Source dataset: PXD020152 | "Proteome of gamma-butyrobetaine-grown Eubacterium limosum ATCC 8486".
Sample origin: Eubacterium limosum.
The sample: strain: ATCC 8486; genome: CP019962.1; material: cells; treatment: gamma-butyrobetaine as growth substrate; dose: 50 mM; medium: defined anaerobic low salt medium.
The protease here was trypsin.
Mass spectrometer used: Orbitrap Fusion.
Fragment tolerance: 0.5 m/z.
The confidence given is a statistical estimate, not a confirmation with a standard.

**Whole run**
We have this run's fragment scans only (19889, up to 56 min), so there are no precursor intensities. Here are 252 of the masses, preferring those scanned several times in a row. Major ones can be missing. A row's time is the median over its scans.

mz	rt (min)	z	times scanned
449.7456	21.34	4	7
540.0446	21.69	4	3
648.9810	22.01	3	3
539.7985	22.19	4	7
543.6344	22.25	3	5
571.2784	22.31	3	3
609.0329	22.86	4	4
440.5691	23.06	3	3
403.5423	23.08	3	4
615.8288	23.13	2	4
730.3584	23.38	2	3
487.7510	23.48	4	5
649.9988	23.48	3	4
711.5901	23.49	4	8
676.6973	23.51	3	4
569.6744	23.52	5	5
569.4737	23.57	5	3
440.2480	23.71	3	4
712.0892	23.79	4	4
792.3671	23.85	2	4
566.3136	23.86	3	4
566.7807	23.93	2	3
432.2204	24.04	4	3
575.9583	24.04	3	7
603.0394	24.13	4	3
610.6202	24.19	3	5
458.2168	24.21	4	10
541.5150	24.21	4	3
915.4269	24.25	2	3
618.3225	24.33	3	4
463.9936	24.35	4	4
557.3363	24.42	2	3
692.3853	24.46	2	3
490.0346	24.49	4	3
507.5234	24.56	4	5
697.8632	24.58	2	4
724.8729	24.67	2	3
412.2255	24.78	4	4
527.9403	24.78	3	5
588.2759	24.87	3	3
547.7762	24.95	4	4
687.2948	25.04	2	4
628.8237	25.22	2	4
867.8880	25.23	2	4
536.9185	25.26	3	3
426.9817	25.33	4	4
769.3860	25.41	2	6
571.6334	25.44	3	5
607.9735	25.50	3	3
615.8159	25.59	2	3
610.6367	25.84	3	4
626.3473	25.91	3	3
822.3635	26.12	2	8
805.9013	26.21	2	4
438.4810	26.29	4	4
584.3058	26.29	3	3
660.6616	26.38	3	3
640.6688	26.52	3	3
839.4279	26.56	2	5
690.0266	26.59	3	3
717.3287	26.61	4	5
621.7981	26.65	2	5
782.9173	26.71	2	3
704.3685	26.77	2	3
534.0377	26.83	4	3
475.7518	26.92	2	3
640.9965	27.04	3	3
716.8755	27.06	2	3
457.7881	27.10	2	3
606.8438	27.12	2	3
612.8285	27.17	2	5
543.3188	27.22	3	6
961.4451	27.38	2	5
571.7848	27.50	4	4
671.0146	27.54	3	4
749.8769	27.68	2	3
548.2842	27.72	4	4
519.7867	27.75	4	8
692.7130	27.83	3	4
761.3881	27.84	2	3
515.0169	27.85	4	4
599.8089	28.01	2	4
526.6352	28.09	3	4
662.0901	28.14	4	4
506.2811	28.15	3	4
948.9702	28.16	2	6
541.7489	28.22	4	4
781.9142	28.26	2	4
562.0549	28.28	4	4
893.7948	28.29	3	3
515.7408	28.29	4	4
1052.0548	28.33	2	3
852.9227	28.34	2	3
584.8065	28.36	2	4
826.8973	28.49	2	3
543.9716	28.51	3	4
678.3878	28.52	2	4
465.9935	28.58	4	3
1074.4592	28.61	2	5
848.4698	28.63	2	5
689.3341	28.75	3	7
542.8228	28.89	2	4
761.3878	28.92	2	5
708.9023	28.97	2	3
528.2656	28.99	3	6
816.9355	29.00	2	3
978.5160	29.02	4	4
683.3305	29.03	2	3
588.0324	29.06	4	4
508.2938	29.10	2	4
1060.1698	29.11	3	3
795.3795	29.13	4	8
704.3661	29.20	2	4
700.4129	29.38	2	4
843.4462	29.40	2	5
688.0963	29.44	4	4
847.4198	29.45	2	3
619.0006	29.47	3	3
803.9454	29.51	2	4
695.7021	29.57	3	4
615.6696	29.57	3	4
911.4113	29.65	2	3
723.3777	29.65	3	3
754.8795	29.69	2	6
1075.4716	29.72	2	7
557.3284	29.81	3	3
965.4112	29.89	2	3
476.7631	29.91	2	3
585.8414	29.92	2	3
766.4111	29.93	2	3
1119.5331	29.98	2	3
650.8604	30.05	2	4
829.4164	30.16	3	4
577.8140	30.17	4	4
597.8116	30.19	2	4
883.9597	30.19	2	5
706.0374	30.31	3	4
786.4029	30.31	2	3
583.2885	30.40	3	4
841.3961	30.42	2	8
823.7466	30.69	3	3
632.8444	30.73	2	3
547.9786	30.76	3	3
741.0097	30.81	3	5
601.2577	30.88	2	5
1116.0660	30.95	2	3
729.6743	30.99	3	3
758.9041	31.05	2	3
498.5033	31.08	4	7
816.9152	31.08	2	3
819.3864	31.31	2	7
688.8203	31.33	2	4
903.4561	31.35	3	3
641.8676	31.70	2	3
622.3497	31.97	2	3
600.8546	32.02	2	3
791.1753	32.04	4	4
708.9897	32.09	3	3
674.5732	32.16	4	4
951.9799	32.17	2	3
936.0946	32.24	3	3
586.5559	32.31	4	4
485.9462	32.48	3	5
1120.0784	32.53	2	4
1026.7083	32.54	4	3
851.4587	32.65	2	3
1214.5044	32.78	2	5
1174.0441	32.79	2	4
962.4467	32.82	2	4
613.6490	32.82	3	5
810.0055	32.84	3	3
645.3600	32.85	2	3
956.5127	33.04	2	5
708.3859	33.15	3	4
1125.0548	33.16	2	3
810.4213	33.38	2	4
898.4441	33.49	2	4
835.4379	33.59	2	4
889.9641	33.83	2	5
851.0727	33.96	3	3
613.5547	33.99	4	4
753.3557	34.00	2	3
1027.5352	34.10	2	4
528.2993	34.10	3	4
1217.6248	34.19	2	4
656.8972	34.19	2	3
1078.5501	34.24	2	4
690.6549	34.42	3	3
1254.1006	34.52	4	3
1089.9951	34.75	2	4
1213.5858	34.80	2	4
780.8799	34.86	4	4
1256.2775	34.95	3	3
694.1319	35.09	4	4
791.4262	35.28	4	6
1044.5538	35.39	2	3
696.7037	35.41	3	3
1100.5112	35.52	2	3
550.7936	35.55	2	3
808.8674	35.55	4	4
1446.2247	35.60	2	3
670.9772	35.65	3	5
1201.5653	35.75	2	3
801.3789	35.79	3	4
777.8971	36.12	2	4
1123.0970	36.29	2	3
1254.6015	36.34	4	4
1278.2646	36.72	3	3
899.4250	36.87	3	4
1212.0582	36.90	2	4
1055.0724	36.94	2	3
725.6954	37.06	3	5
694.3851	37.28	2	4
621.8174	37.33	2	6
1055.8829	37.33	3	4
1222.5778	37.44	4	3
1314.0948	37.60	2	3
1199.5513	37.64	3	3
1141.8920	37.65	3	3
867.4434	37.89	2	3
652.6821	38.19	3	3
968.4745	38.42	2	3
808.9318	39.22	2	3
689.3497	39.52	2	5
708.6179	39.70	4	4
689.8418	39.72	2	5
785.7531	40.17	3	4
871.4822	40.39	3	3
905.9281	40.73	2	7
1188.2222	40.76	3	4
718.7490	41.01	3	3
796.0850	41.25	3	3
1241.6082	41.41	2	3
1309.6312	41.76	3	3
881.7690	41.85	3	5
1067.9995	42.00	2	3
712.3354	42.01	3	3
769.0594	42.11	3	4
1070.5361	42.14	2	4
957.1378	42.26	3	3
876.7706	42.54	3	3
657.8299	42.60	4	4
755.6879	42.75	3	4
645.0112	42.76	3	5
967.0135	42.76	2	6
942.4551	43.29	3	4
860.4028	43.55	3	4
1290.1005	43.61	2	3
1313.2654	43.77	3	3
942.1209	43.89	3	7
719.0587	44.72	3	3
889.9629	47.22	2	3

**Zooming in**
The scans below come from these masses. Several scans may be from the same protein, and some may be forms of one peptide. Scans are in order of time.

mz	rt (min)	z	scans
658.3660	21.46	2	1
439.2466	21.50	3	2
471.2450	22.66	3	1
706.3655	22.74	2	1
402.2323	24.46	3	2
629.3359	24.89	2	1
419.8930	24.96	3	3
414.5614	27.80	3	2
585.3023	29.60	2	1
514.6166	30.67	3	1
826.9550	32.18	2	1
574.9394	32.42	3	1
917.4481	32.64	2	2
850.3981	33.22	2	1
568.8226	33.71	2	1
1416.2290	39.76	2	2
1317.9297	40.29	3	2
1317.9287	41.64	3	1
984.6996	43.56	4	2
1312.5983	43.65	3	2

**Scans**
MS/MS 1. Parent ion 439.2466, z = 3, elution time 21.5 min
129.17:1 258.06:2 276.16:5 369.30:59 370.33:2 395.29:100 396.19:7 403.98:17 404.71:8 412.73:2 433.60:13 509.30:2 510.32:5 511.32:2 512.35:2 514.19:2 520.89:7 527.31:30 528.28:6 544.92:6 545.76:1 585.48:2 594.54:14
Marked peaks: 276.16: y2 +EK | 395.29: y6++ | 544.92: y9++ +LAD | 594.54: y10++ +V | 527.31: b5 | 520.89: b9++ | 509.30: b5-H2O | 510.32: b5-NH3 | 433.60: prec-H2O+++ | 511.32: b5-NH3 iso1 | 528.28: b5 iso1
ID: KVLADIRDEEK
Confidence in the match: confident
Source protein: Ubiquinone biosynthesis protein COQ7 (B2M23_19825, A0AAC9W4S5)

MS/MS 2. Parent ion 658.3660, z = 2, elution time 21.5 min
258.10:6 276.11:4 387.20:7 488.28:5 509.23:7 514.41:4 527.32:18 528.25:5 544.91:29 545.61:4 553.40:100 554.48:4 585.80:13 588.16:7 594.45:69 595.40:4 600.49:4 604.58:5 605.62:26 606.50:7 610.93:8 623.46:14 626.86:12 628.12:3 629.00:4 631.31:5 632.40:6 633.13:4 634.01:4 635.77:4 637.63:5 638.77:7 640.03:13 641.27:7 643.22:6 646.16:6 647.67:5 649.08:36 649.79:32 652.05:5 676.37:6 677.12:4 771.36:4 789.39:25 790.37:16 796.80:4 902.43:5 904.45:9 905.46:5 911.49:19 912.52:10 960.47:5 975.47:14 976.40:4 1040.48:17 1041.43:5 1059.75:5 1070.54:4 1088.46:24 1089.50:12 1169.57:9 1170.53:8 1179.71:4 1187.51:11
The same neutral mass as scan 1, in a different charge state and at about the same time. Recurring here: that scan's b5, y2, y9++ and y10++.
Marked peaks: 276.11: y2 +EK | 676.37: y5 +RDE | 789.39: y6 +I | 904.45: y7 +D | 975.47: y8 +A | 488.28: y8++ | 1088.46: y9 +L | 544.91: y9++ | 1187.51: y10 +V | 594.45: y10++ | 527.32: b5 | 911.49: b8 +IRD | 1040.48: b9 +E | 1169.57: b10 +E | 258.10: y2-H2O | 387.20: y3-H2O | 771.36: y6-H2O | 1070.54: y9-H2O | 509.23: b5-H2O | 649.08: prec-H2O++ | 528.25: b5 iso1 | 790.37: y6 iso1 | 905.46: y7 iso1 | 912.52: b8 iso1 | 976.40: y8 iso1 | 1041.43: b9 iso1 | 1089.50: y9 iso1
ID: KVLADIRDEEK
Confidence in the match: confident
Source protein: Ubiquinone biosynthesis protein COQ7 (B2M23_19825, A0AAC9W4S5)

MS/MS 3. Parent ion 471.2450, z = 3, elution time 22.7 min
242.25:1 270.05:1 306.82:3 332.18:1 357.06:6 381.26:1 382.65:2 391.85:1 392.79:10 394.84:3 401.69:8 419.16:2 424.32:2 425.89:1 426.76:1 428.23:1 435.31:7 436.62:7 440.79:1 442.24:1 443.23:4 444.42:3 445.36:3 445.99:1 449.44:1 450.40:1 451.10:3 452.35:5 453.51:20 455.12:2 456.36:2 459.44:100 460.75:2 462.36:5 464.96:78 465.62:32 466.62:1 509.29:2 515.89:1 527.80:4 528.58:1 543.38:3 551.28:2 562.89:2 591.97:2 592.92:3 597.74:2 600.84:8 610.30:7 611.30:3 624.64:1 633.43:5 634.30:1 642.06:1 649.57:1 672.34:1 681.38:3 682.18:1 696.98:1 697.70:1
Marked peaks: 509.29: y4 | 610.30: y5 +T | 681.38: y6 +A | 435.31: y8++ +ST | 543.38: b5 | 401.69: b8++ +STA | 452.35: b9++ +T | 633.43: b12++ +QYA | 392.79: b8-H2O++ | 465.62: prec-H2O+++ | 611.30: y5 iso1
ID: RGDITSTATQYAK
Confidence in the match: confident
Source protein: Orotidine 5'-phosphate decarboxylase (pyrF, A0AAC9QSU6)

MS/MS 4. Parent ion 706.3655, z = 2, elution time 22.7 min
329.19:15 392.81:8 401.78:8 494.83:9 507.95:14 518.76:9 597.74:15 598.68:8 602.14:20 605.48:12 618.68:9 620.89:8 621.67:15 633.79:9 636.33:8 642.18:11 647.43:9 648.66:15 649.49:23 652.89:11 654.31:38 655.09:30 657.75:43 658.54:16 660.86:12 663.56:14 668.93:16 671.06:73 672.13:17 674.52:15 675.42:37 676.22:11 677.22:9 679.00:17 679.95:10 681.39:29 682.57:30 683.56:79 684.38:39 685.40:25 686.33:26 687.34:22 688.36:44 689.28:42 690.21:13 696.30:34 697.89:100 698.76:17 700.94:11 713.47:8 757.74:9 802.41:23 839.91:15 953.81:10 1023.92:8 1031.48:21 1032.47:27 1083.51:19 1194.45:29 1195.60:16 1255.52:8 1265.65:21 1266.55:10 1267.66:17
Marked peaks: 681.39: y6 | 1083.51: y10 | 1255.52: y12 +GD | 329.19: b3 +RGD | 802.41: b8 | 1031.48: b10 +TQ | 1194.45: b11 +Y | 1265.65: b12 +A | 713.47: b7-H2O | 1195.60: b11 iso1 | 1266.55: b12 iso1
ID: RGDITSTATQYAK
Confidence in the match: probable
Source protein: Orotidine 5'-phosphate decarboxylase (pyrF, A0AAC9QSU6)

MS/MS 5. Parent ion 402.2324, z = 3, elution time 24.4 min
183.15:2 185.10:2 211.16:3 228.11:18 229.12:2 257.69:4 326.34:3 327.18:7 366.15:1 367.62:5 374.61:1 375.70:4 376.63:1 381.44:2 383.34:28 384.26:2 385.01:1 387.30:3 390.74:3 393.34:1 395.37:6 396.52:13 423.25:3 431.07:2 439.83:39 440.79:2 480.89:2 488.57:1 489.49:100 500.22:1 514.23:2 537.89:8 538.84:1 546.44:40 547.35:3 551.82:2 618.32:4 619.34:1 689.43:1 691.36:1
Marked peaks: 514.23: y4 | 257.69: y4++ | 326.34: y5++ +H | 383.34: y6++ +N | 439.83: y7++ +L | 489.49: y8++ +V | 546.44: y9++ +N | 228.11: b2 +IN | 327.18: b3 +V | 211.16: b2-NH3 | 423.25: b4-NH3 | 396.52: prec-H2O+++
ID: INVLNHPIER
Confidence in the match: confident
Source protein: Adhesin domain-containing protein (B2M23_05610, A0AAC9QSR7)

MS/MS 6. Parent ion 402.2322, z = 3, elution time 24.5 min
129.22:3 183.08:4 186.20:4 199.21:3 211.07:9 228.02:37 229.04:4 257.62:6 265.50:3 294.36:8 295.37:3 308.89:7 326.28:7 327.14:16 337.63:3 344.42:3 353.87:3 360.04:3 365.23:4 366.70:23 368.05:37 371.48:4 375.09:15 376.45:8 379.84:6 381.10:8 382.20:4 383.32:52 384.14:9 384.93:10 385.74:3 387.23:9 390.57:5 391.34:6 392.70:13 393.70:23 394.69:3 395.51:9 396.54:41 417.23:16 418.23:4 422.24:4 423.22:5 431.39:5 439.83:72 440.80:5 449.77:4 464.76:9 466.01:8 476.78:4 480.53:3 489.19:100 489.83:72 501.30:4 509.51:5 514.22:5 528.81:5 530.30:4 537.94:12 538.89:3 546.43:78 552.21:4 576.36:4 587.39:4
The same precursor as scan 5 and at about the same time. Shared peaks include that scan's b2, b3, y4, y6++, y7++, y8++ and y9++.
Marked peaks: 417.23: y3 +IER | 514.22: y4 +P | 383.32: y6++ +NH | 439.83: y7++ +L | 489.19: y8++ +V | 546.43: y9++ +N | 228.02: b2 +IN | 327.14: b3 +V | 211.07: b2-NH3 | 396.54: prec-H2O+++ | 418.23: y3 iso1
ID: INVLNHPIER
Confidence in the match: confident
Source protein: Adhesin domain-containing protein (B2M23_05610, A0AAC9QSR7)

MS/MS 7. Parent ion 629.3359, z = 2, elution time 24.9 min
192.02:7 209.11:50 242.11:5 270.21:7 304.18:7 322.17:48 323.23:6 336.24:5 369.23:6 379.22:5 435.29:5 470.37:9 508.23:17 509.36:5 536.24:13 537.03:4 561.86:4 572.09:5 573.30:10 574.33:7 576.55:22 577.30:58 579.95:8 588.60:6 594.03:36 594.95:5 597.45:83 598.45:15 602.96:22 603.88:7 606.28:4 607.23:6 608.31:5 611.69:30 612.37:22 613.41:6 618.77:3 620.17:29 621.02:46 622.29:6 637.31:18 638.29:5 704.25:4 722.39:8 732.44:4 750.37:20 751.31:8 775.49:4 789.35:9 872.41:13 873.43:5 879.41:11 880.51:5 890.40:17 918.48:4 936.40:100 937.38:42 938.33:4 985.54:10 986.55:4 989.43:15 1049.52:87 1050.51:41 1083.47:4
Marked peaks: 435.29: y3 +LM(+15.99)R | 536.24: y4 +T | 637.31: y5 +T | 750.37: y6 +L | 879.41: y7 +E | 936.40: y8 +G | 1049.52: y9 +I | 594.03: y10++ +H | 209.11: b2 +AH | 379.22: b4 +IG | 508.23: b5 +E | 722.39: b7 +LT | 1083.47: b10 +TLM(+15.99) | 732.44: y6-H2O | 192.02: b2-NH3 | 704.25: b7-H2O | 322.17: b3 or y2 | 509.36: b5 iso1 | 638.29: y5 iso1 | 751.31: y6 iso1 | 880.51: y7 iso1 | 937.38: y8 iso1 | 1050.51: y9 iso1
ID: AHIGELTTLM(+15.99)R
Confidence in the match: confident
Source protein: Ubiquinone biosynthesis protein COQ7 (B2M23_19825, A0AAC9W4S5)

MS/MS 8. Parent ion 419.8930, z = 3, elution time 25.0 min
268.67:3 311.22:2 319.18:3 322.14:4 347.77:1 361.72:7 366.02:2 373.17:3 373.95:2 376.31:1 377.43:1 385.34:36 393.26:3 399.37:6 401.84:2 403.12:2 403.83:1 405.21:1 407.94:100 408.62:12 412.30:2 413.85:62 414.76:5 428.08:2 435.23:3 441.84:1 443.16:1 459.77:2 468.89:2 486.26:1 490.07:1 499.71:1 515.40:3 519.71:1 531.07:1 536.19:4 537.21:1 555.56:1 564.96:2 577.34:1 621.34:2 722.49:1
Marked peaks: 435.23: y3 +LM(+15.99)R | 536.19: y4 +T | 268.67: y4++ | 319.18: y5++ +T | 361.72: b7++ | 412.30: b8++ +T | 413.85: prec-H2O+++ | 537.21: y4 iso1
ID: AHIGELTTLM(+15.99)R
Confidence in the match: confident
Source protein: Ubiquinone biosynthesis protein COQ7 (B2M23_19825, A0AAC9W4S5)

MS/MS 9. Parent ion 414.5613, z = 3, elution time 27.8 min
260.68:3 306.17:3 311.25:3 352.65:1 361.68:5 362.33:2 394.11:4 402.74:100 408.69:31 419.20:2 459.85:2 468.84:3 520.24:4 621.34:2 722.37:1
Compared with scan 8, the neutral mass is about 16.00 Da lighter. The peaks in common include that scan's b7++. Shifted by that mass, divided by the ion's charge: that scan's y3 to 419.20, y4 to 520.24, y4++ to 260.68.
Marked peaks: 306.17: y2 +MR | 419.20: y3 +L | 520.24: y4 +T | 260.68: y4++ | 722.37: b7 | 361.68: b7++ | 468.84: b9++ +TL | 459.85: b9-H2O++ | 408.69: prec-H2O+++
ID: AHIGELTTLMR
Confidence in the match: probable
Source protein: Ubiquinone biosynthesis protein COQ7 (B2M23_19825, A0AAC9W4S5)

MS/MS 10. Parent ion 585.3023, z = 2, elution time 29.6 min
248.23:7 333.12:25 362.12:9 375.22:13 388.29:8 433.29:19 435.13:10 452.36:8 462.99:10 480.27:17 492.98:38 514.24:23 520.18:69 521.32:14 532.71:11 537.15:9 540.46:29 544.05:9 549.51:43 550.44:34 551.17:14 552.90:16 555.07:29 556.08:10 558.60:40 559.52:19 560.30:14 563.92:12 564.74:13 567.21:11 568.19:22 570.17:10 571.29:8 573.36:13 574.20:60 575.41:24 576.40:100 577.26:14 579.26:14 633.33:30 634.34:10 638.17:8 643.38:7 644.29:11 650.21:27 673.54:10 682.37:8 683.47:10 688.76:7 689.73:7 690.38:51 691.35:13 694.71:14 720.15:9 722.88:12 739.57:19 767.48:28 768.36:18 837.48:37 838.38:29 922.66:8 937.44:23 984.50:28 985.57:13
Marked peaks: 248.23: y2 +TK | 362.12: y3 +N | 433.29: y4 +A | 520.18: y5 +S | 633.33: y6 +I | 690.38: y7 +G | 837.48: y8 +F | 984.50: y9 +F | 492.98: y9++ | 333.12: b3 +ANF | 480.27: b4 +F | 537.15: b5 +G | 576.40: prec-H2O++ | 521.32: y5 iso1 | 634.34: y6 iso1 | 691.35: y7 iso1 | 985.57: y9 iso1
ID: ANFFGISANTK
Confidence in the match: confident
Source protein: Carbohydrate kinase (B2M23_01235, A0AAC9QR98)

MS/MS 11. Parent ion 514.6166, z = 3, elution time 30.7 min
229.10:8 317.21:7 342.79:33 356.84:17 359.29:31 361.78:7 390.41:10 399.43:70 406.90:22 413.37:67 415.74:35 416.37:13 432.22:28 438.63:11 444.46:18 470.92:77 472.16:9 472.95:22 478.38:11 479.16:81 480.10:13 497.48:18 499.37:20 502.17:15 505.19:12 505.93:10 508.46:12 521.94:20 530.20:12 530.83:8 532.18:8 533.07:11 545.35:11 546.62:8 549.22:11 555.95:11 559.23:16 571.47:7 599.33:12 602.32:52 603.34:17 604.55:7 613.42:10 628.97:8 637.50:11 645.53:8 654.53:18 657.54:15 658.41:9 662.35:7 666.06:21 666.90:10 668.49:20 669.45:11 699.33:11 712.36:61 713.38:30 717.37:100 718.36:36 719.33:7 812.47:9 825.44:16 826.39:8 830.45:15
Marked peaks: 317.21: y3 +LGK | 432.22: y4 +D | 545.35: y5 +L | 602.32: y6 +G | 717.37: y7 +D | 359.29: y7++ | 830.45: y8 +L | 415.74: y8++ | 654.53: y13++ | 599.33: b6 | 712.36: b7 +I | 356.84: b7++ | 825.44: b8 +L | 413.37: b8++ | 470.92: b9++ +D | 555.95: b11++ +GL | 613.42: b12++ +D | 645.53: y13-H2O++ | 603.34: y6 iso1 | 713.38: b7 iso1 | 718.36: y7 iso1 | 826.39: b8 iso1
ID: AYVHGAILDGLDLGK
Confidence in the match: confident
Source protein: Hydroxymethylpyrimidine/phosphomethylpyrimidine kinase (B2M23_09900, A0AAC9W396)

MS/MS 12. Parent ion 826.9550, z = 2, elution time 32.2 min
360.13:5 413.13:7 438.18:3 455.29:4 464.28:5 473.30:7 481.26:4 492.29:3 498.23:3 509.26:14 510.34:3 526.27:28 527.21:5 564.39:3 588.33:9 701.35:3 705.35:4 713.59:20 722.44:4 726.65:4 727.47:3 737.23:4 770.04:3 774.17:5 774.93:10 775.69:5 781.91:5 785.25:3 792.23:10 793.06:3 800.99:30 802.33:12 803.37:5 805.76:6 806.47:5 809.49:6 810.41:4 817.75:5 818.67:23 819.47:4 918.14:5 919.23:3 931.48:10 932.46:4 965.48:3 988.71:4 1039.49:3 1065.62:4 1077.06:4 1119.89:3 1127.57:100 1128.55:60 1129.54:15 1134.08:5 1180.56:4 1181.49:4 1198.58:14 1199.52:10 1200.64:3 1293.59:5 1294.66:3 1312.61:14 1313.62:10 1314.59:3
Marked peaks: 360.13: y3 +NAR | 473.30: y4 +L | 588.33: y5 +D | 701.35: y6 +L | 802.33: y7 +T | 931.48: y8 +E | 1127.57: y10 +PV | 564.39: y10++ | 1198.58: y11 +A | 1312.61: y12 +N | 713.59: y13++ +I | 526.27: b5 | 722.44: b7 +PV | 1065.62: b10 +ETL | 1293.59: b12 +DL | 438.18: b4-NH3 | 509.26: b5-NH3 | 705.35: b7-NH3 | 498.23: a5 | 510.34: b5-NH3 iso1 | 527.21: b5 iso1 | 803.37: y7 iso1 | 932.46: y8 iso1 | 1128.55: y10 iso1 | 1199.52: y11 iso1 | 1313.62: y12 iso1
ID: LNINAPVETLDLNAR
Confidence in the match: confident
Source protein: Adhesin domain-containing protein (B2M23_05610, A0AAC9QSR7)

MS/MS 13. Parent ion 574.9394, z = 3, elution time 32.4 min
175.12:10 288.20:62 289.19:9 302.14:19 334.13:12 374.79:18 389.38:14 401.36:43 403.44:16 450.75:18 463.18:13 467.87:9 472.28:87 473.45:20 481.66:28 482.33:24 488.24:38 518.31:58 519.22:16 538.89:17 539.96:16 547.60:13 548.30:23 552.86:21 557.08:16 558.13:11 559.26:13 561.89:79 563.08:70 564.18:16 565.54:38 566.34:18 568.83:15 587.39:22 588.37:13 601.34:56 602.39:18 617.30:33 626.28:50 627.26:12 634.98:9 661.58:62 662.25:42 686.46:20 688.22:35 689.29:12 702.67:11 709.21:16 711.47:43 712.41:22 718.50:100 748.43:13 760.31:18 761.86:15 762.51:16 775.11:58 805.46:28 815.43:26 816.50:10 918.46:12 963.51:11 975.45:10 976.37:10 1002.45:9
Marked peaks: 175.12: y1 +R | 288.20: y2 +I | 401.36: y3 +L | 472.28: y4 +A | 601.34: y5 +E | 748.43: y6 +F | 374.79: y6++ | 805.46: y7 +G | 403.44: y7++ | 467.87: y8++ +E | 518.31: y9++ +T | 711.47: y12++ +PC(+57.02)E | 761.86: y13++ +T | 302.14: b3 +AET | 559.26: b5 +PC(+57.02) | 688.22: b6 +E | 918.46: b8 +TE | 975.45: b9 +G | 488.24: b9++ | 561.89: b10++ +F | 626.28: b11++ +E | 661.58: b12++ +A | 718.50: b13++ +L | 775.11: b14++ +I | 450.75: b8-H2O++ | 552.86: b10-H2O++ | 617.30: b11-H2O++ | 473.45: y4 iso1 | 602.39: y5 iso1 | 689.29: b6 iso1
ID: AETPC(+57.02)ETEGFEALIR
Confidence in the match: confident
Source protein: Orotidine 5'-phosphate decarboxylase (pyrF, A0AAC9QSU6)

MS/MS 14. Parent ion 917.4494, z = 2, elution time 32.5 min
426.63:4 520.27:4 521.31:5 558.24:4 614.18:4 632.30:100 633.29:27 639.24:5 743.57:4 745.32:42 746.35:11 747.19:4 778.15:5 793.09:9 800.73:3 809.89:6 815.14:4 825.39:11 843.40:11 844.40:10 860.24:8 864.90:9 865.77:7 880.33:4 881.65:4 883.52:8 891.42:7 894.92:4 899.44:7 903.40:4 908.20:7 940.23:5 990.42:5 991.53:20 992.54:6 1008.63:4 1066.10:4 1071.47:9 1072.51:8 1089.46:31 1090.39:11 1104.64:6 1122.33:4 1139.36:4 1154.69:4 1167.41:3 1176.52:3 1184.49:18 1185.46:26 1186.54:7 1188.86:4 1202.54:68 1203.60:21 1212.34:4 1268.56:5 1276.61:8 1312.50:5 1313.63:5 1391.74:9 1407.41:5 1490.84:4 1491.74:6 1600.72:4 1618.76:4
Marked peaks: 632.30: y6 | 745.32: y7 +I | 844.40: y8 +V | 991.53: y9 +F | 1104.64: y10 +I | 1276.61: y12 +GD | 1391.74: y13 +D | 1490.84: y14 +V | 1618.76: y15 +Q | 809.89: y15++ | 558.24: b5 | 843.40: b8 +GDI | 990.42: b9 +F | 1089.46: b10 +V | 1202.54: b11 +I | 614.18: y6-H2O | 825.39: b8-H2O | 1071.47: b10-H2O | 1184.49: b11-H2O | 1185.46: b11-NH3 | 633.29: y6 iso1 | 746.35: y7 iso1 | 992.54: y9 iso1 | 1090.39: b10 iso1 | 1186.54: b11-NH3 iso1 | 1203.60: b11 iso1
ID: NTQVDGDIFVIPDADSK
Confidence in the match: confident
Source protein: Adhesin domain-containing protein (B2M23_05610, A0AAC9QSR7)

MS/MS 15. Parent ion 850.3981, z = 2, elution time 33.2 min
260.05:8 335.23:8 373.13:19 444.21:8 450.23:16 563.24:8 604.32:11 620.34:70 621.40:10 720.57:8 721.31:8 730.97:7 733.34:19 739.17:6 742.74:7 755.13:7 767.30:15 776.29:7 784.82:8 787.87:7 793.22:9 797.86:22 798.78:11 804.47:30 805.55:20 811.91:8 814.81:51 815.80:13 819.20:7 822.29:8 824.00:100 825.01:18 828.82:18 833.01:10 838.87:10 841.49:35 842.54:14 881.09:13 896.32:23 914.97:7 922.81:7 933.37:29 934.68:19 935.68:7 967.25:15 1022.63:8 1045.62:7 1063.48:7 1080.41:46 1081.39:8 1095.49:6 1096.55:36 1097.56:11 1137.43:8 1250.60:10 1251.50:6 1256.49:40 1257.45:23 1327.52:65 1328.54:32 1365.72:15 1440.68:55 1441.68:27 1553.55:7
Marked peaks: 335.23: y3 +GMK | 450.23: y4 +D | 563.24: y5 +L | 620.34: y6 +G | 733.34: y7 +L | 804.47: y8 +A | 933.37: y9 +E | 1096.55: y10 +Y | 1256.49: y11 +C(+57.02) | 1327.52: y12 +A | 1440.68: y13 +I | 721.31: y13++ | 784.82: y14++ +Q | 260.05: b2 +MQ | 373.13: b3 +I | 444.21: b4 +A | 604.32: b5 +C(+57.02) | 767.30: b6 +Y | 896.32: b7 +E | 967.25: b8 +A | 1080.41: b9 +L | 1137.43: b10 +G | 1250.60: b11 +L | 1365.72: b12 +D | 1553.55: b14 +GM | 1063.48: b9-NH3 | 739.17: a6 | 841.49: prec-H2O++ | 621.40: y6 iso1 | 805.55: y8 iso1 | 1081.39: b9 iso1 | 1097.56: y10 iso1 | 1251.50: b11 iso1 | 1257.45: y11 iso1 | 1328.54: y12 iso1 | 1441.68: y13 iso1
ID: MQIAC(+57.02)YEALGLDGMK
Confidence in the match: confident
Source protein: Orotidine 5'-phosphate decarboxylase (pyrF, A0AAC9QSU6)

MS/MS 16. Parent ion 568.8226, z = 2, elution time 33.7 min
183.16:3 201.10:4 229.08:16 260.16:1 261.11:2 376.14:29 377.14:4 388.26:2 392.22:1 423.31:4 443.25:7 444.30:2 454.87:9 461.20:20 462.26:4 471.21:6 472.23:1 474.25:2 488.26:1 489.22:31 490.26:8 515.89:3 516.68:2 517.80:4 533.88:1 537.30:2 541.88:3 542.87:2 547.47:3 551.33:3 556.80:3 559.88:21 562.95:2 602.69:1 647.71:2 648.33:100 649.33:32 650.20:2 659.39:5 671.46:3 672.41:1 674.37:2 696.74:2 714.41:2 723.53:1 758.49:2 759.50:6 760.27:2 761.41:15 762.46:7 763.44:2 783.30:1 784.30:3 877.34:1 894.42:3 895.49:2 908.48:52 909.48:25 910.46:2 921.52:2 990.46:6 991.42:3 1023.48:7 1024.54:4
Marked peaks: 260.16: y2 +LK | 423.31: y3 +Y | 551.33: y4 +Q | 648.33: y5 +P | 761.41: y6 +L | 908.48: y7 +F | 454.87: y7++ | 1023.48: y8 +D | 229.08: b2 +ID | 376.14: b3 +F | 489.22: b4 +L | 990.46: b8 | 471.21: b4-H2O | 201.10: a2 | 461.20: a4 | 559.88: prec-H2O++ | 377.14: b3 iso1 | 472.23: b4-H2O iso1 | 490.26: b4 iso1 | 649.33: y5 iso1 | 762.46: y6 iso1 | 909.48: y7 iso1 | 991.42: b8 iso1 | 1024.54: y8 iso1
ID: IDFLPQYLK
Confidence in the match: confident
Source protein: Orotidine 5'-phosphate decarboxylase (pyrF, A0AAC9QSU6)

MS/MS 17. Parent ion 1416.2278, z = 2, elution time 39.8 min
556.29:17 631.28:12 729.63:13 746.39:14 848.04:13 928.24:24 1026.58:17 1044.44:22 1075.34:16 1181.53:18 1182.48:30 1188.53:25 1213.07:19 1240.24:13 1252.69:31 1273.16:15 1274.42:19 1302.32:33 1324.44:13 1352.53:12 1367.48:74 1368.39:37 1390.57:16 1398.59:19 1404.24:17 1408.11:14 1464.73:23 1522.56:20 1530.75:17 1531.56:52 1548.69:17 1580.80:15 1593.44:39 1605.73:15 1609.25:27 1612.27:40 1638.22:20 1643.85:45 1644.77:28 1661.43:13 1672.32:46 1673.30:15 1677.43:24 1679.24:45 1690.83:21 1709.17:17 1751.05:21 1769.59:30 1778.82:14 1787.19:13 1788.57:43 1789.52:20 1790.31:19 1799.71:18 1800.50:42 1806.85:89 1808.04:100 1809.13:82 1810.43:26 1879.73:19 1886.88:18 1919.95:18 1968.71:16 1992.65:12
Marked peaks: 746.39: y7 | 1044.44: y10 +VQA | 1181.53: y11 +H | 1252.69: y12 +A | 1367.48: y13 +D | 1530.75: y14 +Y | 1643.85: y15 +L | 1806.85: y16 +Y | 1919.95: y17 +I | 1302.32: y24++ | 1188.53: b11 | 1464.73: b13 +LY | 1886.88: b17 | 1026.58: y10-H2O | 1368.39: y13 iso1 | 1644.77: y15 iso1 | 1808.04: y16 iso1
ID: LDLAGELEAIYLYDAHVQATDNVVAK
Confidence in the match: probable
Source protein: Ubiquinone biosynthesis protein COQ7 (B2M23_19825, A0AAC9W4S5)

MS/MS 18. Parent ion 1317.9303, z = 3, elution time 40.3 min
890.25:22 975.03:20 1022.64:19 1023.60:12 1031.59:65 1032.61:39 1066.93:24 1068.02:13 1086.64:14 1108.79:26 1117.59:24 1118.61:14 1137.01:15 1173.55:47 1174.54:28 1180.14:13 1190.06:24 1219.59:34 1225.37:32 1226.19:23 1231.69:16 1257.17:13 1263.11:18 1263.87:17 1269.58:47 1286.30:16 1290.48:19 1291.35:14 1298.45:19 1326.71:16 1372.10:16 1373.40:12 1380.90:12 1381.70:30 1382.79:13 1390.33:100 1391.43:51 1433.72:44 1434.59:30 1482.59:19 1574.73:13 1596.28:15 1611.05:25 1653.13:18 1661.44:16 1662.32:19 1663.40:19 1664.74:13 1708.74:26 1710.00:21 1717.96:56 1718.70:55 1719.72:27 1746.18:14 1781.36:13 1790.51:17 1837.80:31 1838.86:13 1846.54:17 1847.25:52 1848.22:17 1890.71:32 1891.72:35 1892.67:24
Marked peaks: 1086.64: y11 | 1173.55: y12 +S | 1574.73: y16 | 1718.70: y18 +GS | 1890.71: y20 +AT | 975.03: b17++ | 1031.59: b18++ +I | 1066.93: b19++ +A | 1117.59: b20++ +T | 1290.48: b24++ | 1390.33: b26++ +AQ | 1433.72: b27++ +S | 1482.59: b28++ +P | 1611.05: b31++ +EGA | 1661.44: b32++ +T | 1717.96: b33++ +I | 1746.18: b34++ +G | 1137.01: b21-H2O++ | 1708.74: b33-H2O++ | 1846.54: y36++ or b36++ | 1174.54: y12 iso1 | 1719.72: y18 iso1
ID: LFEDGAEEVHEM(+15.99)MEDLGIATGSSDAQSPEGATIGSLIE
Confidence in the match: possible
Also possible: LFEDGAEEVHEMM(+15.99)EDLGIATGSSDAQSPEGATIGSLIE [possible]
The fragments leave the site open.
Source protein: Ubiquinone biosynthesis protein COQ7 (B2M23_19825, A0AAC9W4S5)

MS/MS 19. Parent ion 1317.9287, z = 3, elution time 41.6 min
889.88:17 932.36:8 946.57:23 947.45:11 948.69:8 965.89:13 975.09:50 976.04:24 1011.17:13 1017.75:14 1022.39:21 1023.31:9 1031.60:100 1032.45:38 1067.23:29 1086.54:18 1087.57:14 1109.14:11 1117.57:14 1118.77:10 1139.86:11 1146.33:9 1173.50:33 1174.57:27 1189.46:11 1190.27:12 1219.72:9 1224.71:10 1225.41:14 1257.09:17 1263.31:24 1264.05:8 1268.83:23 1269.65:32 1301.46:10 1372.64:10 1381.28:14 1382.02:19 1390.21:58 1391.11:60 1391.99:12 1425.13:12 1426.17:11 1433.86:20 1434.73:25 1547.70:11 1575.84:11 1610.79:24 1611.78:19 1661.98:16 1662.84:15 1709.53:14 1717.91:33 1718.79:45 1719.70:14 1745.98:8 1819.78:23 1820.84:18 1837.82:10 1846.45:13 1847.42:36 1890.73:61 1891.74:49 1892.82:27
Marked peaks: 1086.54: y11 | 1173.50: y12 +S | 1301.46: y13 +Q | 1372.64: y14 +A | 1718.79: y18 | 1819.78: y19 +T | 1890.73: y20 +A | 889.88: b15++ | 946.57: b16++ +L | 975.09: b17++ +G | 1031.60: b18++ +I | 1067.23: b19++ +A | 1117.57: b20++ +T | 1189.46: b22++ +GS | 1390.21: b26++ | 1433.86: b27++ +S | 1610.79: b31++ | 1717.91: b33++ +TI | 1846.45: y36++ or b36++ | 1087.57: y11 iso1 | 1174.57: y12 iso1 | 1719.70: y18 iso1 | 1820.84: y19 iso1
ID: LFEDGAEEVHEMM(+15.99)EDLGIATGSSDAQSPEGATIGSLIE
Confidence in the match: possible
Also possible: LFEDGAEEVHEM(+15.99)MEDLGIATGSSDAQSPEGATIGSLIE [possible]
The fragments leave the site open.
Source protein: Ubiquinone biosynthesis protein COQ7 (B2M23_19825, A0AAC9W4S5)

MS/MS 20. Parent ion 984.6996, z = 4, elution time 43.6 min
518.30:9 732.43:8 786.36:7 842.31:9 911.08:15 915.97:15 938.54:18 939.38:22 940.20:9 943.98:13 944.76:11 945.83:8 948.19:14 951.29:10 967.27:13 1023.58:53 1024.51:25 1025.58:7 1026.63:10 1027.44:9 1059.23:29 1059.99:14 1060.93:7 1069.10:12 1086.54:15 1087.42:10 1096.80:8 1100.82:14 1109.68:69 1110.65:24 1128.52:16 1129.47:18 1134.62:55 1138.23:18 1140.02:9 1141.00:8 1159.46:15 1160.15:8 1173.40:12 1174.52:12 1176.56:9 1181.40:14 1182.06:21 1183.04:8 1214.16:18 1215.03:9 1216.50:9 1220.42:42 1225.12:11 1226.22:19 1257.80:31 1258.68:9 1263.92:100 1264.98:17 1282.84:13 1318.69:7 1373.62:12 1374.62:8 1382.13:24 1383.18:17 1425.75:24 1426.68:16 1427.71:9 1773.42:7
Marked peaks: 518.30: y5 | 732.43: y7 +TI | 1086.54: y11 | 938.54: b16++ | 967.27: b17++ +G | 1023.58: b18++ +I | 1059.23: b19++ +A | 1109.68: b20++ +T | 1138.23: b21++ +G | 1181.40: b22++ +S | 1225.12: b23++ +S | 1282.84: b24++ +D | 1382.13: b26++ +AQ | 1425.75: b27++ +S | 1087.42: y11 iso1
ID: LFEDGAEEVHEMMEDLGIATGSSDAQSPEGATIGSLIE
Confidence in the match: probable
Source protein: Ubiquinone biosynthesis protein COQ7 (B2M23_19825, A0AAC9W4S5)

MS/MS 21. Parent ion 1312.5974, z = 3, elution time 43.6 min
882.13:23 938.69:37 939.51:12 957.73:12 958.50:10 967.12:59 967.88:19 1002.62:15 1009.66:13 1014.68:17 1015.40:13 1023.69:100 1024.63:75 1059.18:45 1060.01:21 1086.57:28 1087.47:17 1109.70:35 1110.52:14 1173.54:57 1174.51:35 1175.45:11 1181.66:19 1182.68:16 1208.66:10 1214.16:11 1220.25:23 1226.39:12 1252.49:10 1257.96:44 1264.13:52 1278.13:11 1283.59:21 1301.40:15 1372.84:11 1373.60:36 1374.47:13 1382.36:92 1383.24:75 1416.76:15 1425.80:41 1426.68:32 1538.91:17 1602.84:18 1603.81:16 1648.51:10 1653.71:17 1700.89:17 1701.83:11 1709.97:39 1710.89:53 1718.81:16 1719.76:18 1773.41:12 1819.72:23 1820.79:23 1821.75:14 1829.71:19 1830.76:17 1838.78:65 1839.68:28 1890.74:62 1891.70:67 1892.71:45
The same neutral mass as scan 20, at another charge and at about the same time. Shared peaks include that scan's b17++, b18++, b19++, b20++, b22++, b26++, b27++ and y11.
Marked peaks: 1086.57: y11 | 1173.54: y12 +S | 1301.40: y13 +Q | 1372.84: y14 +A | 1718.81: y18 | 1819.72: y19 +T | 1890.74: y20 +A | 882.13: b15++ | 938.69: b16++ +L | 967.12: b17++ +G | 1023.69: b18++ +I | 1059.18: b19++ +A | 1109.70: b20++ +T | 1181.66: b22++ +GS | 1382.36: b26++ | 1425.80: b27++ +S | 1538.91: b29++ +PE | 1602.84: b31++ +GA | 1709.97: b33++ +TI | 1283.59: y13-H2O | 1416.76: b27-H2O++ | 1700.89: b33-H2O++ or y18-H2O | 1838.78: y36++ or b36++ | 1087.47: y11 iso1 | 1174.51: y12 iso1 | 1719.76: y18 iso1 | 1820.79: y19 iso1 | 1891.70: y20 iso1
ID: LFEDGAEEVHEMMEDLGIATGSSDAQSPEGATIGSLIE
Confidence in the match: probable
Source protein: Ubiquinone biosynthesis protein COQ7 (B2M23_19825, A0AAC9W4S5)

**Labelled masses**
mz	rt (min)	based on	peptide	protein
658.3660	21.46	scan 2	KVLADIRDEEK	Ubiquinone biosynthesis protein COQ7 (A0AAC9W4S5)
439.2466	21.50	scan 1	KVLADIRDEEK	Ubiquinone biosynthesis protein COQ7 (A0AAC9W4S5)
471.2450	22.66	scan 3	RGDITSTATQYAK	pyrF
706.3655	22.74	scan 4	RGDITSTATQYAK	pyrF
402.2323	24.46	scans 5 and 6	INVLNHPIER	Adhesin domain-containing protein (A0AAC9QSR7)
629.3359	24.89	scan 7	AHIGELTTLM(+15.99)R	Ubiquinone biosynthesis protein COQ7 (A0AAC9W4S5)
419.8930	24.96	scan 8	AHIGELTTLM(+15.99)R	Ubiquinone biosynthesis protein COQ7 (A0AAC9W4S5)
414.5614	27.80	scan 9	AHIGELTTLMR	Ubiquinone biosynthesis protein COQ7 (A0AAC9W4S5)
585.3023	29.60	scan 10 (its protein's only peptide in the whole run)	ANFFGISANTK	Carbohydrate kinase (A0AAC9QR98) (rests on one peptide)
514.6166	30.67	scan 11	AYVHGAILDGLDLGK	Hydroxymethylpyrimidine/phosphomethylpyrimidine kinase (A0AAC9W396)
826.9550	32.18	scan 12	LNINAPVETLDLNAR	Adhesin domain-containing protein (A0AAC9QSR7)
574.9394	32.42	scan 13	AETPC(+57.02)ETEGFEALIR	pyrF
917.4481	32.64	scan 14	NTQVDGDIFVIPDADSK	Adhesin domain-containing protein (A0AAC9QSR7)
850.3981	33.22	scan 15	MQIAC(+57.02)YEALGLDGMK	pyrF
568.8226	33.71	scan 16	IDFLPQYLK	pyrF
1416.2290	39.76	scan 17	LDLAGELEAIYLYDAHVQATDNVVAK	Ubiquinone biosynthesis protein COQ7 (A0AAC9W4S5)
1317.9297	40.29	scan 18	LFEDGAEEVHEM(+15.99)MEDLGIATGSSDAQSPEGATIGSLIE (site uncertain)	Ubiquinone biosynthesis protein COQ7 (A0AAC9W4S5)
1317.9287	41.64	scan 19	LFEDGAEEVHEMM(+15.99)EDLGIATGSSDAQSPEGATIGSLIE (site uncertain)	Ubiquinone biosynthesis protein COQ7 (A0AAC9W4S5)
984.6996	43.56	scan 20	LFEDGAEEVHEMMEDLGIATGSSDAQSPEGATIGSLIE	Ubiquinone biosynthesis protein COQ7 (A0AAC9W4S5)
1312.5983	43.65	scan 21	LFEDGAEEVHEMMEDLGIATGSSDAQSPEGATIGSLIE	Ubiquinone biosynthesis protein COQ7 (A0AAC9W4S5)

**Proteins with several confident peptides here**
- Scans 1, 2, 7, 8, 9, 17, 18, 19, 20 and 21: 4 peptides of Ubiquinone biosynthesis protein COQ7 (B2M23_19825, A0AAC9W4S5). These scans cover residues 27-74 and 83-120 of its 120 residues.
- Scans 3, 4, 13, 15 and 16: 4 peptides of Orotidine 5'-phosphate decarboxylase (pyrF, A0AAC9QSU6). These scans cover residues 23-31, 61-75, 97-109 and 260-274 of its 288 residues.
- Scans 5, 6, 12 and 14: 3 peptides of Adhesin domain-containing protein (B2M23_05610, A0AAC9QSR7). These scans cover residues 70-86, 186-200 and 268-277 of its 423 residues.